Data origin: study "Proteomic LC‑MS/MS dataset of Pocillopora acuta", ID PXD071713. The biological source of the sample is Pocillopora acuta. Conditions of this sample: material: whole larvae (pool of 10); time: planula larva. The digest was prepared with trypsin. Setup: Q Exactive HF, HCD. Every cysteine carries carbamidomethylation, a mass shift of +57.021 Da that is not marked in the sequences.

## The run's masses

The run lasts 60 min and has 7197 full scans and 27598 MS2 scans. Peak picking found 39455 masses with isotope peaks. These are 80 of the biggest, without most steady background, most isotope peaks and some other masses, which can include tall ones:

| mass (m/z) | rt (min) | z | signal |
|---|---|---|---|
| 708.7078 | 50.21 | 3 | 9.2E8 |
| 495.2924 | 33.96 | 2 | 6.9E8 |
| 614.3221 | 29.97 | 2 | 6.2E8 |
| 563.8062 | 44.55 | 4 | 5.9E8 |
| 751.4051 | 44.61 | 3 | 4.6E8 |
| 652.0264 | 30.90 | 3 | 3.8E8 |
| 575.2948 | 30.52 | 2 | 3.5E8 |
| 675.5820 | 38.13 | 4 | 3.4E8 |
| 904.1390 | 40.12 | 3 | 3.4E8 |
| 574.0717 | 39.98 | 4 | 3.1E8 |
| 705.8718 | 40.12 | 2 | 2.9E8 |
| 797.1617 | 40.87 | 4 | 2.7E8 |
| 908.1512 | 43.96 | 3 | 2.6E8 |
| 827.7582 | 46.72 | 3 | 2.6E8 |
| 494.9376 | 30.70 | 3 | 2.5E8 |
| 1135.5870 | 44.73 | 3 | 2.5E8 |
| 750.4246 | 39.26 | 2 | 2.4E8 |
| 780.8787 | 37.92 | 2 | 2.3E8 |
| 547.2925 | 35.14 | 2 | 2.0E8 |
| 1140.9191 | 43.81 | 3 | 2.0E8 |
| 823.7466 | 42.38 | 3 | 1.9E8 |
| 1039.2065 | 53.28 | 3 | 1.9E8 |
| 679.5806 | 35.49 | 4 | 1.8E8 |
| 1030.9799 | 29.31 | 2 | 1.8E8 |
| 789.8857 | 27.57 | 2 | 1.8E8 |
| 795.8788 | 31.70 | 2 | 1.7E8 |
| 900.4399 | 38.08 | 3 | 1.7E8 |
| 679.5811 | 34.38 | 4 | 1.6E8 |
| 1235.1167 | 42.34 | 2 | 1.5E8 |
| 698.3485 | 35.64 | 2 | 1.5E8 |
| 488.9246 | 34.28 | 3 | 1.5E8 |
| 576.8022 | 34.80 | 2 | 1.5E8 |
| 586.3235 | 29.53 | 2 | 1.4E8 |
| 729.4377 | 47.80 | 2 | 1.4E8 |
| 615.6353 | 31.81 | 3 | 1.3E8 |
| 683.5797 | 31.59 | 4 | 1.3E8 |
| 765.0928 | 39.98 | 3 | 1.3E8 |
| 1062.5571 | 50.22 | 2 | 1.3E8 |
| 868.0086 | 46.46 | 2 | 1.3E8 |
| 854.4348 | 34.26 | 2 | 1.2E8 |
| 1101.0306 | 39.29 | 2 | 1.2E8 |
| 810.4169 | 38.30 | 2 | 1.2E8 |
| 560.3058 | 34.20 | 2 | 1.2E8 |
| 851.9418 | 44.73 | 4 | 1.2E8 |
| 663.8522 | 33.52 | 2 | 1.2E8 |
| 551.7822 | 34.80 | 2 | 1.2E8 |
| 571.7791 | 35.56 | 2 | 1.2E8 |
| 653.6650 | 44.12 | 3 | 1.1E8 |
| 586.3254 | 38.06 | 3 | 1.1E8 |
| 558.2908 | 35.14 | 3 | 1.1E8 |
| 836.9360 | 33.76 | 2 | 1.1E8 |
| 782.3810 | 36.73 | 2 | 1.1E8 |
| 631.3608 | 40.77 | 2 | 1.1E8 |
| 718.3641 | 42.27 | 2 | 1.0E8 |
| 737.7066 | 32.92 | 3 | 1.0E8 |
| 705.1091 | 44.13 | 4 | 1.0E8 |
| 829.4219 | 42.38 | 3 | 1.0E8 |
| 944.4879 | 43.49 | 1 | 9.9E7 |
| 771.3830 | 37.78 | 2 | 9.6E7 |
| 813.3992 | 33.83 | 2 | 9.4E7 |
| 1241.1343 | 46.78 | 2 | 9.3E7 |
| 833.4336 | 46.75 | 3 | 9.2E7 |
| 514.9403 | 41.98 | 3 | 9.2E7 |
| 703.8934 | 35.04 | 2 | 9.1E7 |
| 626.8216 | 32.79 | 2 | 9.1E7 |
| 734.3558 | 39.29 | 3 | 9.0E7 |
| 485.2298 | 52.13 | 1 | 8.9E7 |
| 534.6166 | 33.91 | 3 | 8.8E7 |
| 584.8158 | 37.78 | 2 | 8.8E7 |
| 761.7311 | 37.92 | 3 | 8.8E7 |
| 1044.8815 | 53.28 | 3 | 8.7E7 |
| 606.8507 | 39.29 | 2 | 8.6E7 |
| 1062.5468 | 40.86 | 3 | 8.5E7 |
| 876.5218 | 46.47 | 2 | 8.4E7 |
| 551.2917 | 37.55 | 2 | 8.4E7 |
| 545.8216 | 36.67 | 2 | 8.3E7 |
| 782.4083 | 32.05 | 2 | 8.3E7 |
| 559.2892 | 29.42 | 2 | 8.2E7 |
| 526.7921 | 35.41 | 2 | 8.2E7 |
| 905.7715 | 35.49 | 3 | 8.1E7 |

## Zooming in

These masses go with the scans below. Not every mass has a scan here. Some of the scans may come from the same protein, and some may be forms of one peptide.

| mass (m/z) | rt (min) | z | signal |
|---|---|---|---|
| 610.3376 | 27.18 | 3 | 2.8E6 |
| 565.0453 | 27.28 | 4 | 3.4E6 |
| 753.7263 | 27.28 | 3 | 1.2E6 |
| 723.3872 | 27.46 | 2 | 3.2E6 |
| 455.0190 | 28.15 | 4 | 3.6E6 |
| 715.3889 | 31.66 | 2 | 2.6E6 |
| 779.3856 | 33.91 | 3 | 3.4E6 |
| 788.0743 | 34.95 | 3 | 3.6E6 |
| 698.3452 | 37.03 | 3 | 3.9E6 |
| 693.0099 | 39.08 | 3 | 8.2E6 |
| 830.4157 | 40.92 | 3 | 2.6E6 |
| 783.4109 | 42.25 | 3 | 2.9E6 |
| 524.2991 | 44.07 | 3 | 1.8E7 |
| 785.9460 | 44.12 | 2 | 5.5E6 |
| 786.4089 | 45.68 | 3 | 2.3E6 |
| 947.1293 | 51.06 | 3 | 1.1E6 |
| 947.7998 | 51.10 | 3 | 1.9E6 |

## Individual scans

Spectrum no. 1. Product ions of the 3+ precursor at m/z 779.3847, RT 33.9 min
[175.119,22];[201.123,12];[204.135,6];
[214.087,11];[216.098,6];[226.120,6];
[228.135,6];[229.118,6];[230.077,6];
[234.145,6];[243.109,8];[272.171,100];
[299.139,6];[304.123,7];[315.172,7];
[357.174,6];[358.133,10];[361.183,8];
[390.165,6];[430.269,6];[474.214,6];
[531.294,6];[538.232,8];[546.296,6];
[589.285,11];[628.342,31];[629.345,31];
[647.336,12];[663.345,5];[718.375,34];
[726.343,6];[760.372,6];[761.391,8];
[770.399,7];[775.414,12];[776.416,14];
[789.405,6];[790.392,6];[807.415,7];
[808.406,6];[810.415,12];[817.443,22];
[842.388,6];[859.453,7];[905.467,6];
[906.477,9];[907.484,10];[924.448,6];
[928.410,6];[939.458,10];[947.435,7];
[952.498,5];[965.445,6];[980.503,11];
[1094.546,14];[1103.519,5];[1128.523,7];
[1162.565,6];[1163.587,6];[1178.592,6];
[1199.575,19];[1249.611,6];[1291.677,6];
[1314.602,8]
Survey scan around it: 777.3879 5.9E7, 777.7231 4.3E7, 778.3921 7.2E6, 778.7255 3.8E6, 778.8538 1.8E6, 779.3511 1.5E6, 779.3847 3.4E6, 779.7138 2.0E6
Ions assigned:
ion	m/z
y2 +GK	204.14
y5 +NEV	546.30
y6 +T	647.34
y7 +A	718.38
y8 +V	817.44
y9 +Y	980.50
y10 +N	1094.55
b4	538.23
b9	965.45
b10 +Y	1128.52
y6-H2O^2	315.17
b2-H2O	226.12
b9-H2O	947.44
b9-H2O^2	474.21
Candidate sequences:
* DKM(+15.99)FPAGTTYLNYVATNEVGK as its M+1 isotope (98%)
Protein: a variant or close relative of Sushi, von Willebrand factor type A, EGF and pentraxin domain-containing protein 1 (PMEA_00005976, A0AAU9WDN6, Pocillopora meandrina)

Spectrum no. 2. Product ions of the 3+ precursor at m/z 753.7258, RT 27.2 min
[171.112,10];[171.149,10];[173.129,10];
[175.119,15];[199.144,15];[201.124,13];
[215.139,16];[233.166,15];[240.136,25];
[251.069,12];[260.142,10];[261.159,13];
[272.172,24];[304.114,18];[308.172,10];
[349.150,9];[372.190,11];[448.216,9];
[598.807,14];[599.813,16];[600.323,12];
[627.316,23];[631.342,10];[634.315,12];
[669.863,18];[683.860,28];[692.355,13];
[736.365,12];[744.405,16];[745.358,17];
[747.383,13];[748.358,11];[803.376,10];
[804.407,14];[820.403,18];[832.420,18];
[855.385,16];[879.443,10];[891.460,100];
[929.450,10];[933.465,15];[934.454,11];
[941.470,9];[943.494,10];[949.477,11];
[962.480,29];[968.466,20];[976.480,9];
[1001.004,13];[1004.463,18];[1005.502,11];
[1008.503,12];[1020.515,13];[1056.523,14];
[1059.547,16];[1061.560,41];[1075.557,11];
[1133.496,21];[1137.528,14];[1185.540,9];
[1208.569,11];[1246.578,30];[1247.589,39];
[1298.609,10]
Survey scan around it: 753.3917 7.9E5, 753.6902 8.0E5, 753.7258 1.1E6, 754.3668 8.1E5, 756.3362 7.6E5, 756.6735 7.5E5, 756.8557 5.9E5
Ions assigned:
ion	m/z
y9	891.46
y11 +GL	1061.56
y12^2 +H	599.81
y17^2	879.44
y18^2 +K	943.49
y19^2 +D	1001.00
b3 +KQD	372.19
b9	1059.55
b10^2 +H	598.81
b11^2 +G	627.32
b12^2 +L	683.86
b17^2	949.48
b19^2 +AA	1020.52
y2-NH3	201.12
y20-NH3^2	1056.52
b2-NH3	240.14
b18-NH3^2	976.48
parent-NH3^3	747.38
internal-IHG	308.17
Candidate sequences:
* KQDKEYGPIHGLPEFTGAAAK as its M+2 isotope (90%)
Protein: Aspartate aminotransferase (PMEA_00000730, A0AAU9VME9, Pocillopora meandrina)

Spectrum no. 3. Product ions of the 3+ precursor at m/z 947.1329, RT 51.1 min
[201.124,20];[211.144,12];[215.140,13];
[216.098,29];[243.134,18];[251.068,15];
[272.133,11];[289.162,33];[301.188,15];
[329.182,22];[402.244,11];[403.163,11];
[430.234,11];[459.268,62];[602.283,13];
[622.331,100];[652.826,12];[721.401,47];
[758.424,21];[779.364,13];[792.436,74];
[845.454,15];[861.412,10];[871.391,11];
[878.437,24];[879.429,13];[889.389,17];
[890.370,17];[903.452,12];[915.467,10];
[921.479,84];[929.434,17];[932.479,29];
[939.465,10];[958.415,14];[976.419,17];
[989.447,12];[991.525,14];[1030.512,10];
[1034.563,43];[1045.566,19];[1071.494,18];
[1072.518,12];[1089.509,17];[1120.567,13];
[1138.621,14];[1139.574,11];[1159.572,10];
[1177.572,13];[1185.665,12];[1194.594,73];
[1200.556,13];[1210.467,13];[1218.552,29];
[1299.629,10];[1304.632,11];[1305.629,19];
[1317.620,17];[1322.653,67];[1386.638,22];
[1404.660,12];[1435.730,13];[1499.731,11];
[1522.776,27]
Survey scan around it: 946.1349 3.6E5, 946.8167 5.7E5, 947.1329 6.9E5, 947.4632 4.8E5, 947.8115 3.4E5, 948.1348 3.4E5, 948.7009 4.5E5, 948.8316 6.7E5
Ions assigned:
ion	m/z
y2 +NR	289.16
y3 +I	402.24
y4 +G	459.27
y5 +Y	622.33
y6 +V	721.40
y7 +A	792.44
y8 +E	921.48
y9 +L	1034.56
y10 +C	1194.59
y11 +Q	1322.65
y12 +I	1435.73
y13 +S	1522.78
y16^2 +LEV	932.48
b3 +SGA	216.10
b4 +I	329.18
b5 +T	430.23
b7 +GD	602.28
b10 +SAE	889.39
b11 +S	976.42
b12 +L	1089.51
b13 +E	1218.55
b14 +V	1317.62
b15 +S	1404.66
y2-NH3	272.13
y10-NH3	1177.57
y11-H2O	1304.63
y11-NH3	1305.63
y11-H2O^2	652.83
b11-H2O	958.42
b12-H2O	1071.49
b15-H2O	1386.64
b16-H2O	1499.73
a4	301.19
internal-SL	201.12
internal-IT	215.14
internal-LE	243.13
internal-CLE	403.16
Candidate sequences:
* SGAITGDSAESLEVSIQCLEAVYGINR (99%)
Protein: SGTA homodimerisation domain-containing protein (pdam_00014482, A0A3M6UZX2, Pocillopora damicornis)

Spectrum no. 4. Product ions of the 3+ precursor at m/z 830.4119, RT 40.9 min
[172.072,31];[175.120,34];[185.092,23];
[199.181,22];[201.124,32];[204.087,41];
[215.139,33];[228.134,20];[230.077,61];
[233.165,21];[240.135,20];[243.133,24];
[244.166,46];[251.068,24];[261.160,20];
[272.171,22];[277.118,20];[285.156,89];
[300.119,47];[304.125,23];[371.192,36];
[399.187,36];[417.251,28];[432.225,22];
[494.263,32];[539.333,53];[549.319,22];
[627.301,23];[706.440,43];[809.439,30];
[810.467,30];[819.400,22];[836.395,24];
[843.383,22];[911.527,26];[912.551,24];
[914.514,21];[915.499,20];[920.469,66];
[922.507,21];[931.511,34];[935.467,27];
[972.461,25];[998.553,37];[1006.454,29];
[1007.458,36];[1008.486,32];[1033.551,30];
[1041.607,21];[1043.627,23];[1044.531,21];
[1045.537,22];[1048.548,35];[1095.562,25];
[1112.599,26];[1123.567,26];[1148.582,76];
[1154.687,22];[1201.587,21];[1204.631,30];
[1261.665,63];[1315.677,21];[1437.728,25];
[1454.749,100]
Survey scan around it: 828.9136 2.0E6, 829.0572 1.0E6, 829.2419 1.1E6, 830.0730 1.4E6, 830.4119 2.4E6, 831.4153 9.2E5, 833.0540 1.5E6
Ions assigned:
ion	m/z
y7	836.40
y8 +V	935.47
y9 +I	1048.55
y11 +GV	1204.63
y17^2	972.46
b2 +NG	172.07
b3 +L	285.16
b4 +F	432.23
y2-NH3	277.12
Candidate sequences:
* NGLFIYFEDNAGVIVNNKGEM(+15.99)K as its M+1 isotope (90%)
Protein: Large ribosomal subunit protein uL14 (pdam_00008183, A0A3M6TCD3, Pocillopora damicornis)

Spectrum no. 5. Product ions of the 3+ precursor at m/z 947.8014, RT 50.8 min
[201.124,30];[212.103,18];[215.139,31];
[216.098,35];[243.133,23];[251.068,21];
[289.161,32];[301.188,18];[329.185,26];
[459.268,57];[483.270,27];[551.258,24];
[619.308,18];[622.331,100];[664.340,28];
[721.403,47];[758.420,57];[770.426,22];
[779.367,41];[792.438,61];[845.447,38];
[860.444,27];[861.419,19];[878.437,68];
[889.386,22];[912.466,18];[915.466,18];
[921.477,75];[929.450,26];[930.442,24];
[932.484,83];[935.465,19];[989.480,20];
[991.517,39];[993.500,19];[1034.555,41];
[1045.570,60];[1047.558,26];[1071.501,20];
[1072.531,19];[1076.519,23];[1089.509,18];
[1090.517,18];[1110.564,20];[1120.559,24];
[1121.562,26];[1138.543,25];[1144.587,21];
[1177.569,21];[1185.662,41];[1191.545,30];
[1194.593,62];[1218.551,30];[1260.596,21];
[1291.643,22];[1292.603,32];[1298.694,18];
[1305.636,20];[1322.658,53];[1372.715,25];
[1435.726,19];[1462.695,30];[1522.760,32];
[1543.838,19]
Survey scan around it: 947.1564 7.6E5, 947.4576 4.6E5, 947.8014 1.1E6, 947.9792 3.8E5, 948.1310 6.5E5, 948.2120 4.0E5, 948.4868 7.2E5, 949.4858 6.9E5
Ions assigned:
ion	m/z
y2 +NR	289.16
y4 +GI	459.27
y5 +Y	622.33
y6 +V	721.40
y7 +A	792.44
y8 +E	921.48
y9 +L	1034.56
y10 +C	1194.59
y11 +Q	1322.66
y12 +I	1435.73
y13 +S	1522.76
y16^2 +LEV	932.48
b3 +SGA	216.10
b4 +I	329.19
b10	889.39
b12 +SL	1089.51
b13 +E	1218.55
y10-NH3	1177.57
y11-NH3	1305.64
y20-H2O^2	1110.56
b12-H2O	1071.50
a4	301.19
internal-SL	201.12
internal-IT	215.14
internal-LE	243.13
b12 M+1	1090.52
Candidate sequences:
* SGAITGDSAESLEVSIQCLEAVYGINR as its M+2 isotope (99%)
Protein: SGTA homodimerisation domain-containing protein (pdam_00014482, A0A3M6UZX2, Pocillopora damicornis)

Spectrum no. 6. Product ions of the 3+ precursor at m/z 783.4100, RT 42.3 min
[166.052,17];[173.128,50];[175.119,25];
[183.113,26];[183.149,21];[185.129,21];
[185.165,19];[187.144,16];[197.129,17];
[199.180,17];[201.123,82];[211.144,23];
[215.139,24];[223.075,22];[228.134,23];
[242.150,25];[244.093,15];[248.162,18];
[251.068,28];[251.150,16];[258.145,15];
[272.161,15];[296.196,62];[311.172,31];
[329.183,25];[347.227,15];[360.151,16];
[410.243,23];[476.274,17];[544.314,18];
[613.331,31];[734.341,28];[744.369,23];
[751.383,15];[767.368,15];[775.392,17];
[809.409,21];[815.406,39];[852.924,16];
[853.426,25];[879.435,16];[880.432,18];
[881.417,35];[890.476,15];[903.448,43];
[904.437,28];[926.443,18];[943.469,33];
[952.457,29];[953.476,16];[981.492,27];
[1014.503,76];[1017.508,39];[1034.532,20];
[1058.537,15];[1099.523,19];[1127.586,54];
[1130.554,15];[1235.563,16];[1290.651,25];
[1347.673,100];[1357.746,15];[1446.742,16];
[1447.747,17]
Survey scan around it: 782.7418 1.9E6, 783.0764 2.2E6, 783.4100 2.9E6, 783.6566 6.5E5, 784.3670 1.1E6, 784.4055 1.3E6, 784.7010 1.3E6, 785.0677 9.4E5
Ions assigned:
ion	m/z
y2 +TK	248.16
y3 +V	347.23
y4 +E	476.27
y5 +H	613.33
y6 +M	744.37
y7 +A	815.41
y8 +Q	943.47
y9 +A	1014.50
y10 +L	1127.59
y11 +Y	1290.65
y12 +G	1347.67
y13 +V	1446.74
y15^2 +GN	809.41
y16^2 +S	852.92
y17^2 +T	903.45
y19^2 +GV	981.49
b2 +IS	201.12
y8-NH3	926.44
b2-H2O	183.11
b3-H2O	296.20
a2	173.13
internal-IA	185.13
internal-AGV	228.13
internal-IAG	242.15
internal-GVT	258.15
internal-SIA	272.16
internal-SIAG	329.18
internal-TSGN	360.15
y16^2 M+1	853.43
y13 M+1	1447.75
Candidate sequences:
* ISIAGVTSGNVGYLAQAMHEVTK as its M+2 isotope (99%)
Protein: Aspartate aminotransferase (PMEA_00000730, A0AAU9VME9, Pocillopora meandrina)

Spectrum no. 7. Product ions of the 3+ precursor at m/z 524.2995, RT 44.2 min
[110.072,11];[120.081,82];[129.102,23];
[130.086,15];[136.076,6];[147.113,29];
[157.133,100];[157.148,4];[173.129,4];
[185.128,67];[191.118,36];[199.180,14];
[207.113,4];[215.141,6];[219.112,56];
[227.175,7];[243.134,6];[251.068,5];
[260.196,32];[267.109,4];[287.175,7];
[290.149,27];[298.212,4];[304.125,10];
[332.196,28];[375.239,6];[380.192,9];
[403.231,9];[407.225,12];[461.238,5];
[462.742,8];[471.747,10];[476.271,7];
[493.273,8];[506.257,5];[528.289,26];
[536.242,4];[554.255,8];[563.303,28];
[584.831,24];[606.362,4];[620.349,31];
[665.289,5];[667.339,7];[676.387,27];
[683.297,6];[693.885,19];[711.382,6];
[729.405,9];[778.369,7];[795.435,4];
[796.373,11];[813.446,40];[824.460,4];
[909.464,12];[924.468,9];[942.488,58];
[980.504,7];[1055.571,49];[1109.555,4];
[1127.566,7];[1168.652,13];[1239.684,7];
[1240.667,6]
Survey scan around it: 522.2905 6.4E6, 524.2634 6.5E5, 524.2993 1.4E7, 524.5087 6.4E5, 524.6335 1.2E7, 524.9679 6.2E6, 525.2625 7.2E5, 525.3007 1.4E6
Ions assigned:
ion	m/z
y1 +K	147.11
y2 +L	260.20
y4 +SE	476.27
y5 +S	563.30
y6 +L	676.39
y7 +H	813.45
y7^2	407.23
y8 +E	942.49
y8^2	471.75
y9 +I	1055.57
y9^2	528.29
y10 +I	1168.65
y10^2	584.83
y11 +A	1239.68
y11^2	620.35
y12^2 +F	693.89
y13^2 +A	729.41
b2 +LA	185.13
b3 +F	332.20
b4 +A	403.23
y1-H2O	129.10
y1-NH3	130.09
y7-H2O	795.44
y8-H2O	924.47
y8-H2O^2	462.74
a2	157.13
a4	375.24
internal-AF-CO	191.12
internal-II-CO	199.18
internal-IE-CO	215.14
internal-AF	219.11
internal-II	227.18
internal-IE	243.13
internal-EH	267.11
internal-AFA	290.15
internal-AII	298.21
internal-IEH	380.19
internal-IIEH	493.27
imm H	110.07
imm F	120.08
Candidate sequences:
* LAFAIIEHLSSELK (99%)
Protein: SGTA homodimerisation domain-containing protein (pdam_00014482, A0A3M6UZX2, Pocillopora damicornis)

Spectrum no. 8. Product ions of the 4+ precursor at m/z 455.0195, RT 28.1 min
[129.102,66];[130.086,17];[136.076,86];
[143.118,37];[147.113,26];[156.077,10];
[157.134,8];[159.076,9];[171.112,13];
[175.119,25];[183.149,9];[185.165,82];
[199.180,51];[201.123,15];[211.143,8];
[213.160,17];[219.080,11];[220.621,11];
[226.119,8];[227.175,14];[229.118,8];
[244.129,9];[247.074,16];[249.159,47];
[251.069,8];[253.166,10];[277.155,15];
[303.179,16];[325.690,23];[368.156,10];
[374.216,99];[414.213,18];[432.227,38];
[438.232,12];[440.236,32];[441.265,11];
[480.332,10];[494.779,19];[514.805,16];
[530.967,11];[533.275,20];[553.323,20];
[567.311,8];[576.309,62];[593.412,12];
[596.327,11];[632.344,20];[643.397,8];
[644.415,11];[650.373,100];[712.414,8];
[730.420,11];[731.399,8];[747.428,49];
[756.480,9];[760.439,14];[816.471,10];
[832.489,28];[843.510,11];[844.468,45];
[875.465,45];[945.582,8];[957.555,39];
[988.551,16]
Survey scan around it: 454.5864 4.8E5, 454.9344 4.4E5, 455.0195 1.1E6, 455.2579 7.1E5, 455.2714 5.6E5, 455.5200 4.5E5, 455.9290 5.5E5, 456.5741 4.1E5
Ions assigned:
ion	m/z
y1 +R	175.12
y3 +GA	303.18
y4 +H	440.24
y4^2	220.62
y5 +I	553.32
y6 +P	650.37
y6^2	325.69
y7 +P	747.43
y7^2	374.22
y14^3	530.97
b2 +IL	227.18
b5 +IRP	593.41
a2	199.18
internal-LIRP	480.33
imm Y	136.08
Candidate sequences:
* ILIRPLYSNPPIHGAR (99%)
Protein: Aspartate aminotransferase (PMEA_00000730, A0AAU9VME9, Pocillopora meandrina)

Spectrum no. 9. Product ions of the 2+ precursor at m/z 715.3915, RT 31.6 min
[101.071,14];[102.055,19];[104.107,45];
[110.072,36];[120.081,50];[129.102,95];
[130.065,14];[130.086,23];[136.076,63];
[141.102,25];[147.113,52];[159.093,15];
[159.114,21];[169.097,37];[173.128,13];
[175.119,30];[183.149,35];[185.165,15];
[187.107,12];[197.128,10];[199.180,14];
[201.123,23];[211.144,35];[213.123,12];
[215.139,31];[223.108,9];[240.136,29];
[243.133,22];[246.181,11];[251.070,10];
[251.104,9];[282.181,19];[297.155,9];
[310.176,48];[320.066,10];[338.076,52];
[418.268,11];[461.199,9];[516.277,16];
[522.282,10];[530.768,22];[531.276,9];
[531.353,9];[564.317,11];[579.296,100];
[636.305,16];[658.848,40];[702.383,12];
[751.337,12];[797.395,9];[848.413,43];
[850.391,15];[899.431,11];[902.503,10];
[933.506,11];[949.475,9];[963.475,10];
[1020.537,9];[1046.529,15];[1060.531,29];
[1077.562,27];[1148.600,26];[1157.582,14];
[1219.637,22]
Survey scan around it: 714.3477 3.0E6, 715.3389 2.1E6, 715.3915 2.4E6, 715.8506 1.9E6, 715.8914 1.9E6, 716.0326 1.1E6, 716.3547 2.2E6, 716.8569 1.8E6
Ions assigned:
ion	m/z
y1 +K	147.11
y2 +V	246.18
y4 +AT	418.27
y5 +L	531.35
y9	933.51
y10 +S	1020.54
y11 +G	1077.56
y12 +A	1148.60
y13 +A	1219.64
y14^2 +P	658.85
b2 +LP	211.14
b3 +A	282.18
b10	899.43
y1-H2O	129.10
y1-NH3	130.09
y11-NH3	1060.53
y11-NH3^2	530.77
a2	183.15
internal-PAA	240.14
internal-PAAG	297.16
Candidate sequences:
* LPAAGSGDMVLATVK (99%)
Protein: Large ribosomal subunit protein uL14 (pdam_00008183, A0A3M6TCD3, Pocillopora damicornis)

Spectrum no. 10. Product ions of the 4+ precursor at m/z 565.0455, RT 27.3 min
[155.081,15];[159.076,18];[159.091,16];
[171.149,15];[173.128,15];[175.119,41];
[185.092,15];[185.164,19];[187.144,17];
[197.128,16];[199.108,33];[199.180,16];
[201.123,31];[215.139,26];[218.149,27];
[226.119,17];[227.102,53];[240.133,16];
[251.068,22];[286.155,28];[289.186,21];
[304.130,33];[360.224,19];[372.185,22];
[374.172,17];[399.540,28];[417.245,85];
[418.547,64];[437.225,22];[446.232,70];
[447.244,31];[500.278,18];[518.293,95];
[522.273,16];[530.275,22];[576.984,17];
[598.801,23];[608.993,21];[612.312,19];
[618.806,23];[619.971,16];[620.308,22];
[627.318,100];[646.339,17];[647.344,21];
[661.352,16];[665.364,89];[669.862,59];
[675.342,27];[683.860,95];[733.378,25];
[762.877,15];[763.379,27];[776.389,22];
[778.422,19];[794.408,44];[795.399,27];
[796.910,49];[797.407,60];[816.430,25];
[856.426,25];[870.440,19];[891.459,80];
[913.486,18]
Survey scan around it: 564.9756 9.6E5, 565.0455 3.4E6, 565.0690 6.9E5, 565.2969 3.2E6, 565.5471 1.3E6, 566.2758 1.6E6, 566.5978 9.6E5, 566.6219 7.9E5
Ions assigned:
ion	m/z
y2 +AK	218.15
y3 +A	289.19
y4 +A	360.22
y5 +G	417.25
y6 +T	518.29
y7 +F	665.36
y8 +E	794.41
y9 +P	891.46
y9^2	446.23
b3 +KQD	372.19
b4 +K	500.28
b9^2	530.28
b10^2 +H	598.80
b10^3	399.54
b11^2 +G	627.32
b11^3	418.55
b12^2 +L	683.86
b14^2 +PE	796.91
b15^2 +F	870.44
y2-NH3	201.12
y7-H2O	647.34
y8-H2O	776.39
y9-H2O^2	437.23
y11-H2O^2	522.27
b2-NH3	240.13
b11-NH3^2	618.81
b12-NH3^2	675.34
internal-GP	155.08
internal-TG	159.08
internal-PE-CO	199.11
internal-PE	227.10
internal-PEF	374.17
b14^2 M+1	797.41
Candidate sequences:
* KQDKEYGPIHGLPEFTGAAAK (99%)
Protein: Aspartate aminotransferase (PMEA_00000730, A0AAU9VME9, Pocillopora meandrina)

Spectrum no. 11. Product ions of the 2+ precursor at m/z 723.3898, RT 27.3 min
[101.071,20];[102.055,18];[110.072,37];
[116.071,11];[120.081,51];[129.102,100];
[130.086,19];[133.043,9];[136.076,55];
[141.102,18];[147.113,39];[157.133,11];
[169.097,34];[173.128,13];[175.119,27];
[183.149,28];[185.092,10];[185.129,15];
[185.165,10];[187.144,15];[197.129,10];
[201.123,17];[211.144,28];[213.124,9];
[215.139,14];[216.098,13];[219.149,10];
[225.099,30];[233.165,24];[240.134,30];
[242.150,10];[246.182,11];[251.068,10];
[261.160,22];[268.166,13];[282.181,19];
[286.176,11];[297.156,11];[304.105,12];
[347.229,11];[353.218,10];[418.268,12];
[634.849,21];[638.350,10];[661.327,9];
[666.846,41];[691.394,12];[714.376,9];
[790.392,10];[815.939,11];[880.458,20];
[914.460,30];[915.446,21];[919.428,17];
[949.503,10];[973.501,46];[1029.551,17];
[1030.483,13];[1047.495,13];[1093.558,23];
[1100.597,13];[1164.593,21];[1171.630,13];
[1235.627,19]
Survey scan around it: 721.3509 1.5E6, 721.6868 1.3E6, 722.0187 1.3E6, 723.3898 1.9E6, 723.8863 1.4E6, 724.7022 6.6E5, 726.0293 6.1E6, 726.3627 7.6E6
Compared with scan 9, this peptide measures about 16.00 Da heavier. Shared peaks include scan 9's b2, b3, y1, y2 and y4. Moved by the same mass, divided by the ion's charge: that scan's y9 to 949.50, y11 to 1093.56, y12 to 1164.59, y13 to 1235.63, y14^2 to 666.85.
Ions assigned:
ion	m/z
y1 +K	147.11
y2 +V	246.18
y3 +T	347.23
y4 +A	418.27
y9	949.50
y11 +GS	1093.56
y12 +A	1164.59
y13 +A	1235.63
y14^2 +P	666.85
b2 +LP	211.14
b3 +A	282.18
b4 +A	353.22
y1-H2O	129.10
y1-NH3	130.09
y12-CH4SO	1100.60
y13-CH4SO	1171.63
y14-CH4SO^2	634.85
a2	183.15
parent-H2O^2	714.38
internal-AGS	216.10
internal-PAA	240.13
internal-LAT-H2O	268.17
internal-LAT	286.18
internal-PAAG	297.16
Candidate sequences:
* LPAAGSGDM(+15.99)VLATVK (99%)
Protein: Large ribosomal subunit protein uL14 (pdam_00008183, A0A3M6TCD3, Pocillopora damicornis)

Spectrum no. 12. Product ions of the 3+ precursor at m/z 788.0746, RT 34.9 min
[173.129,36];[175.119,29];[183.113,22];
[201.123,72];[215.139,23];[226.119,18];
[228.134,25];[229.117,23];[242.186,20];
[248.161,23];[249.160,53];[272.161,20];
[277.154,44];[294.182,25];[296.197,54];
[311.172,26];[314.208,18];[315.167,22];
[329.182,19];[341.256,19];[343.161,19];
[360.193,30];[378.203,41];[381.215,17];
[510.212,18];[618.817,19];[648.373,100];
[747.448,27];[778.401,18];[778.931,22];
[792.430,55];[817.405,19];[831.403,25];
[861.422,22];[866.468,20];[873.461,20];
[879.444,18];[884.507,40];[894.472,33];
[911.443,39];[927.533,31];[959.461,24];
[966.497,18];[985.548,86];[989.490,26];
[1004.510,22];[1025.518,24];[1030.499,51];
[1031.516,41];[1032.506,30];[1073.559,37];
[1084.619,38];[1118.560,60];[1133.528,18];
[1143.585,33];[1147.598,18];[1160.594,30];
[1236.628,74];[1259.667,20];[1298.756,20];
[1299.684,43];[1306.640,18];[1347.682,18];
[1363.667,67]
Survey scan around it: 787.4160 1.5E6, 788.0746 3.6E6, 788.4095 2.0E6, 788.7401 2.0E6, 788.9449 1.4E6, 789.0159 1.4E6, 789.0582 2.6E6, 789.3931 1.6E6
Ions assigned:
ion	m/z
y2 +TK	248.16
y7	831.40
y8 +Q	959.46
y9 +A	1030.50
y10 +L	1143.59
y11 +Y	1306.64
y12 +G	1363.67
y15^2 +GNV	817.41
y17^2 +TS	911.44
y19^2 +GV	989.49
b2 +IS	201.12
b3 +I	314.21
y9-CH4SO	966.50
y17-CH4SO^2	879.44
b2-H2O	183.11
b3-H2O	296.20
a2	173.13
internal-AGV	228.13
internal-SIA	272.16
internal-SIAG	329.18
Candidate sequences:
* ISIAGVTSGNVGYLAQAM(+15.99)HEVTK (99%)
Protein: Aspartate aminotransferase (PMEA_00000730, A0AAU9VME9, Pocillopora meandrina)

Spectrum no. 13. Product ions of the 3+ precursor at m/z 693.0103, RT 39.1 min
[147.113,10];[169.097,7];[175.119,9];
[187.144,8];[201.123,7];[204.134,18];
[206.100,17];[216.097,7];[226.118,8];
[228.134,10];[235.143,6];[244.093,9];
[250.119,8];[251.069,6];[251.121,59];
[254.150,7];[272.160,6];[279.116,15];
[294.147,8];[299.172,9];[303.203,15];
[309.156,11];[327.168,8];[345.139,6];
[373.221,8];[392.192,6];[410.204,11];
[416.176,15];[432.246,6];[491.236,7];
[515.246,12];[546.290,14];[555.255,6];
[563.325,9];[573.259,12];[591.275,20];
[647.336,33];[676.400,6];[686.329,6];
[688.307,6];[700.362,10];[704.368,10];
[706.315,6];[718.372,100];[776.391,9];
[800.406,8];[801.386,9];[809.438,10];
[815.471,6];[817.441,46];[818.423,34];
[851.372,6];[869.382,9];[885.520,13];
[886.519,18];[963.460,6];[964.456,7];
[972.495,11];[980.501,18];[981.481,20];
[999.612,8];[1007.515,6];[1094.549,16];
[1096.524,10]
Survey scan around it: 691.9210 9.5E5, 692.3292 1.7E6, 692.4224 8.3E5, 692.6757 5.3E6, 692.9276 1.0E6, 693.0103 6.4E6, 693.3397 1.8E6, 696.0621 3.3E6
Ions assigned:
ion	m/z
y1 +K	147.11
y2 +G	204.13
y3 +V	303.20
y4 +E	432.25
y5 +N	546.29
y6 +T	647.34
y7 +A	718.37
y8 +V	817.44
y9 +Y	980.50
y10 +N	1094.55
b2 +MF	279.12
b8	869.38
y7-H2O	700.36
b7-H2O	688.31
b8-H2O	851.37
b9-H2O	964.46
a2	251.12
internal-PA	169.10
internal-TN	216.10
internal-PAG	226.12
internal-LN	228.13
internal-NE	244.09
internal-VAT-H2O	254.15
internal-VAT	272.16
internal-PAGT	327.17
internal-TNE	345.14
internal-ATNE	416.18
internal-PAGTTY	591.28
Candidate sequences:
* MFPAGTTYLNYVATNEVGK as its M+1 isotope (99%)
Protein: a variant or close relative of Sushi, von Willebrand factor type A, EGF and pentraxin domain-containing protein 1 (PMEA_00005976, A0AAU9WDN6, Pocillopora meandrina)

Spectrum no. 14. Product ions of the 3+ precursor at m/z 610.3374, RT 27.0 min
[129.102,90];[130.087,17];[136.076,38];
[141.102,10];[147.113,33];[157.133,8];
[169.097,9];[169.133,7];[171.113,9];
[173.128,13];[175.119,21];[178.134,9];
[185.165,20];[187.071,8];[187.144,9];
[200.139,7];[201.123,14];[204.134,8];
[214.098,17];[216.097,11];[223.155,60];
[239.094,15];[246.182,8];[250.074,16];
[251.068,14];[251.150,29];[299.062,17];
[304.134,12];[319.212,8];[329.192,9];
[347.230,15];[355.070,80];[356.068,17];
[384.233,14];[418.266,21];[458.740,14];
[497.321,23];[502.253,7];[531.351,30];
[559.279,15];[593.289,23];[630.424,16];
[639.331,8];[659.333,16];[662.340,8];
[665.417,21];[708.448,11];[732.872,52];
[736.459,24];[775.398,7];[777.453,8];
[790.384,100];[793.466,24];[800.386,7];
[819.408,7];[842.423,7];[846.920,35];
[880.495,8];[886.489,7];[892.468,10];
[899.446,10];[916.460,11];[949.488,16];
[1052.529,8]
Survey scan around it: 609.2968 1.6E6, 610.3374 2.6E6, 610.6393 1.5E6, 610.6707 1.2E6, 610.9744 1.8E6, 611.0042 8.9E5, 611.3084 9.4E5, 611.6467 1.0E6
Relative to scan 11, the neutral mass is about 383.23 Da heavier. The peaks in common include scan 11's y1, y2, y3, y4 and y9. Moved by the same mass: scan 11's b3 to 665.42 (b6 here), b4 to 736.46 (b7 here).
Ions assigned:
ion	m/z
y1 +K	147.11
y2 +V	246.18
y3 +T	347.23
y4 +A	418.27
y5 +L	531.35
y6 +V	630.42
y7 +M(+15.99)	777.45
y8 +D	892.47
y9 +G	949.49
b3 +LNR	384.23
b4 +L	497.32
b6 +PA	665.42
b7 +A	736.46
b8 +G	793.47
b9 +S	880.50
b11 +GD	1052.53
y1-H2O	129.10
y1-NH3	130.09
y4-NH3^2	201.12
b15-H2O^2	732.87
a2	200.14
a7	708.45
internal-AGS	216.10
Candidate sequences:
* LNRLPAAGSGDM(+15.99)VLATVK (99%)
Protein: Large ribosomal subunit protein uL14 (pdam_00008183, A0A3M6TCD3, Pocillopora damicornis)

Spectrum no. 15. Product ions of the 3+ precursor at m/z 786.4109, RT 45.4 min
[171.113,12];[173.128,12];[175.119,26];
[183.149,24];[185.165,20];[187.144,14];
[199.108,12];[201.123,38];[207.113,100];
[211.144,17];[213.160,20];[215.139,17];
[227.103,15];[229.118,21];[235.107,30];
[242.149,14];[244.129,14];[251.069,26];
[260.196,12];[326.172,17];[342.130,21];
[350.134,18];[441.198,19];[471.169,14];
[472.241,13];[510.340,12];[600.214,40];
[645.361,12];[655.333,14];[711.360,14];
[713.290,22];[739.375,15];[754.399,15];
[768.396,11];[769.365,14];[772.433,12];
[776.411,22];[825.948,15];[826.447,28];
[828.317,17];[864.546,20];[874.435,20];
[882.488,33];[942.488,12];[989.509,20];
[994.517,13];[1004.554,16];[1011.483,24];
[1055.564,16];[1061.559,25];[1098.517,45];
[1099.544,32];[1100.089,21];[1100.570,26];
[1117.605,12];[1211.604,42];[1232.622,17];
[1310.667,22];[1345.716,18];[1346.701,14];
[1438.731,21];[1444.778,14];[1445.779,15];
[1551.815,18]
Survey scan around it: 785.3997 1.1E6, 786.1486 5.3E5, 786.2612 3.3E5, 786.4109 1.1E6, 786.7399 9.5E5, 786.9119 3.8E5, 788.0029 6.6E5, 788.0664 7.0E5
Ions assigned:
ion	m/z
y1 +R	175.12
y5	645.36
y7 +ND	874.44
y8 +H	1011.48
y9 +S	1098.52
y10 +L	1211.60
y11 +V	1310.67
y12 +Q	1438.73
y13 +I	1551.82
y13^2	776.41
y14^2 +V	825.95
y15^2 +L	882.49
y19^2	1061.56
b2 +SF	235.11
b3 +D	350.13
y12-NH3^2	711.36
a2	207.11
internal-SGV	244.13
y14^2 M+1	826.45
Candidate sequences:
* SFDSGVLVIQVLSHNDEEVIR as its M+1 isotope (99%)
Protein: Vacuolar protein-sorting-associated protein 36 (pdam_00008236, A0A3M6UTY7, Pocillopora damicornis)

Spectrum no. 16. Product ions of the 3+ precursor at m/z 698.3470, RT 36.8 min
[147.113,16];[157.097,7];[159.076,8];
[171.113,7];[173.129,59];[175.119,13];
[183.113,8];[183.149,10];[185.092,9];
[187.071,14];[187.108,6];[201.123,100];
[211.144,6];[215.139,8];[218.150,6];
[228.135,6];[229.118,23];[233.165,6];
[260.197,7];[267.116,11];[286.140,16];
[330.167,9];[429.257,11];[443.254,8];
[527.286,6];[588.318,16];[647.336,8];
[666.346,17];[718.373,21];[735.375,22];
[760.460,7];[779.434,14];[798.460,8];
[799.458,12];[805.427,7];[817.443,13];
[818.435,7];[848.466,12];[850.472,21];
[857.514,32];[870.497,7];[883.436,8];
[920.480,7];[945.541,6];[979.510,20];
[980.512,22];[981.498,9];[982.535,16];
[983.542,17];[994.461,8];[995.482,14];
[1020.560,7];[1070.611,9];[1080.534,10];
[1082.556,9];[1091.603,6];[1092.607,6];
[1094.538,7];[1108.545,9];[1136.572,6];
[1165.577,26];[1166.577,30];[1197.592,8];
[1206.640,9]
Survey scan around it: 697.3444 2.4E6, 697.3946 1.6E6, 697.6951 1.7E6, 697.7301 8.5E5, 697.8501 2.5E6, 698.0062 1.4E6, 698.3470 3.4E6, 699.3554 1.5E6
Ions assigned:
ion	m/z
y1 +K	147.11
y6	647.34
y7 +A	718.37
y8 +V	817.44
y9 +Y	980.51
y2-NH3	187.11
a2	267.12
Candidate sequences:
* M(+15.99)FPAGTTYLNYVATNEVGK as its M+1 isotope (75%)
* MFP(+15.99)AGTTYLNYVATNEVGK as its M+1 isotope (10%)
The peaks do not settle the modification site.
Protein: a variant or close relative of Sushi, von Willebrand factor type A, EGF and pentraxin domain-containing protein 1 (PMEA_00005976, A0AAU9WDN6, Pocillopora meandrina)

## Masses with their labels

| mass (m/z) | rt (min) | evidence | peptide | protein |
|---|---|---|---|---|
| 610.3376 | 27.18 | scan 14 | LNRLPAAGSGDM(+15.99)VLATVK | Large ribosomal subunit protein uL14 (A0A3M6TCD3) |
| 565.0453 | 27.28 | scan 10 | KQDKEYGPIHGLPEFTGAAAK | Aspartate aminotransferase (A0AAU9VME9) |
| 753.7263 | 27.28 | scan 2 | KQDKEYGPIHGLPEFTGAAAK as its M+2 isotope | Aspartate aminotransferase (A0AAU9VME9) |
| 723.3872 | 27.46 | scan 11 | LPAAGSGDM(+15.99)VLATVK | Large ribosomal subunit protein uL14 (A0A3M6TCD3) |
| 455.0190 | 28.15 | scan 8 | ILIRPLYSNPPIHGAR | Aspartate aminotransferase (A0AAU9VME9) |
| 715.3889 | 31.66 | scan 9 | LPAAGSGDMVLATVK | Large ribosomal subunit protein uL14 (A0A3M6TCD3) |
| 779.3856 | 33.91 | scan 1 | DKM(+15.99)FPAGTTYLNYVATNEVGK as its M+1 isotope | a variant or close relative of Sushi, von Willebrand factor type A, EGF and pentraxin domain-containing protein 1 (A0AAU9WDN6) |
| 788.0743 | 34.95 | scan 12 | ISIAGVTSGNVGYLAQAM(+15.99)HEVTK | Aspartate aminotransferase (A0AAU9VME9) |
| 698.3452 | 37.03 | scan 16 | M(+15.99)FPAGTTYLNYVATNEVGK as its M+1 isotope (site uncertain) | a variant or close relative of Sushi, von Willebrand factor type A, EGF and pentraxin domain-containing protein 1 (A0AAU9WDN6) |
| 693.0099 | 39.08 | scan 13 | MFPAGTTYLNYVATNEVGK as its M+1 isotope | a variant or close relative of Sushi, von Willebrand factor type A, EGF and pentraxin domain-containing protein 1 (A0AAU9WDN6) |
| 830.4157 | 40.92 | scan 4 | NGLFIYFEDNAGVIVNNKGEM(+15.99)K as its M+1 isotope | Large ribosomal subunit protein uL14 (A0A3M6TCD3) |
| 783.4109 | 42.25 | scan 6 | ISIAGVTSGNVGYLAQAMHEVTK as its M+2 isotope | Aspartate aminotransferase (A0AAU9VME9) |
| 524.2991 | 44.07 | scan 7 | LAFAIIEHLSSELK | SGTA homodimerisation domain-containing protein (A0A3M6UZX2) |
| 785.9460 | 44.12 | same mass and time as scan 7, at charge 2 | LAFAIIEHLSSELK | SGTA homodimerisation domain-containing protein (A0A3M6UZX2) |
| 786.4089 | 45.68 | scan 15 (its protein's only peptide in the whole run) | SFDSGVLVIQVLSHNDEEVIR as its M+1 isotope | Vacuolar protein-sorting-associated protein 36 (A0A3M6UTY7) (rests on one peptide) |
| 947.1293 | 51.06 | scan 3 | SGAITGDSAESLEVSIQCLEAVYGINR | SGTA homodimerisation domain-containing protein (A0A3M6UZX2) |
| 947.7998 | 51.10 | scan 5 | SGAITGDSAESLEVSIQCLEAVYGINR as its M+2 isotope | SGTA homodimerisation domain-containing protein (A0A3M6UZX2) |

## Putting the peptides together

- Scans 1, 13 and 16: 2 peptides of Sushi, von Willebrand factor type A, EGF and pentraxin domain-containing protein 1 (PMEA_00005976, A0AAU9WDN6, Pocillopora meandrina) or of its close relatives.
- Scans 2, 6, 8, 10 and 12: 3 peptides of Aspartate aminotransferase (PMEA_00000730, A0AAU9VME9, Pocillopora meandrina). These scans cover residues 88-108, 307-322 and 405-427 of its 427 residues.
- Scans 3, 5 and 7: 2 peptides of SGTA homodimerisation domain-containing protein (pdam_00014482, A0A3M6UZX2, Pocillopora damicornis). These scans cover residues 43-83 of its 329 residues.
- Scans 4, 9, 11 and 14: 3 peptides of Large ribosomal subunit protein uL14 (pdam_00008183, A0A3M6TCD3, Pocillopora damicornis). These scans cover residues 49-66 and 92-113 of its 140 residues.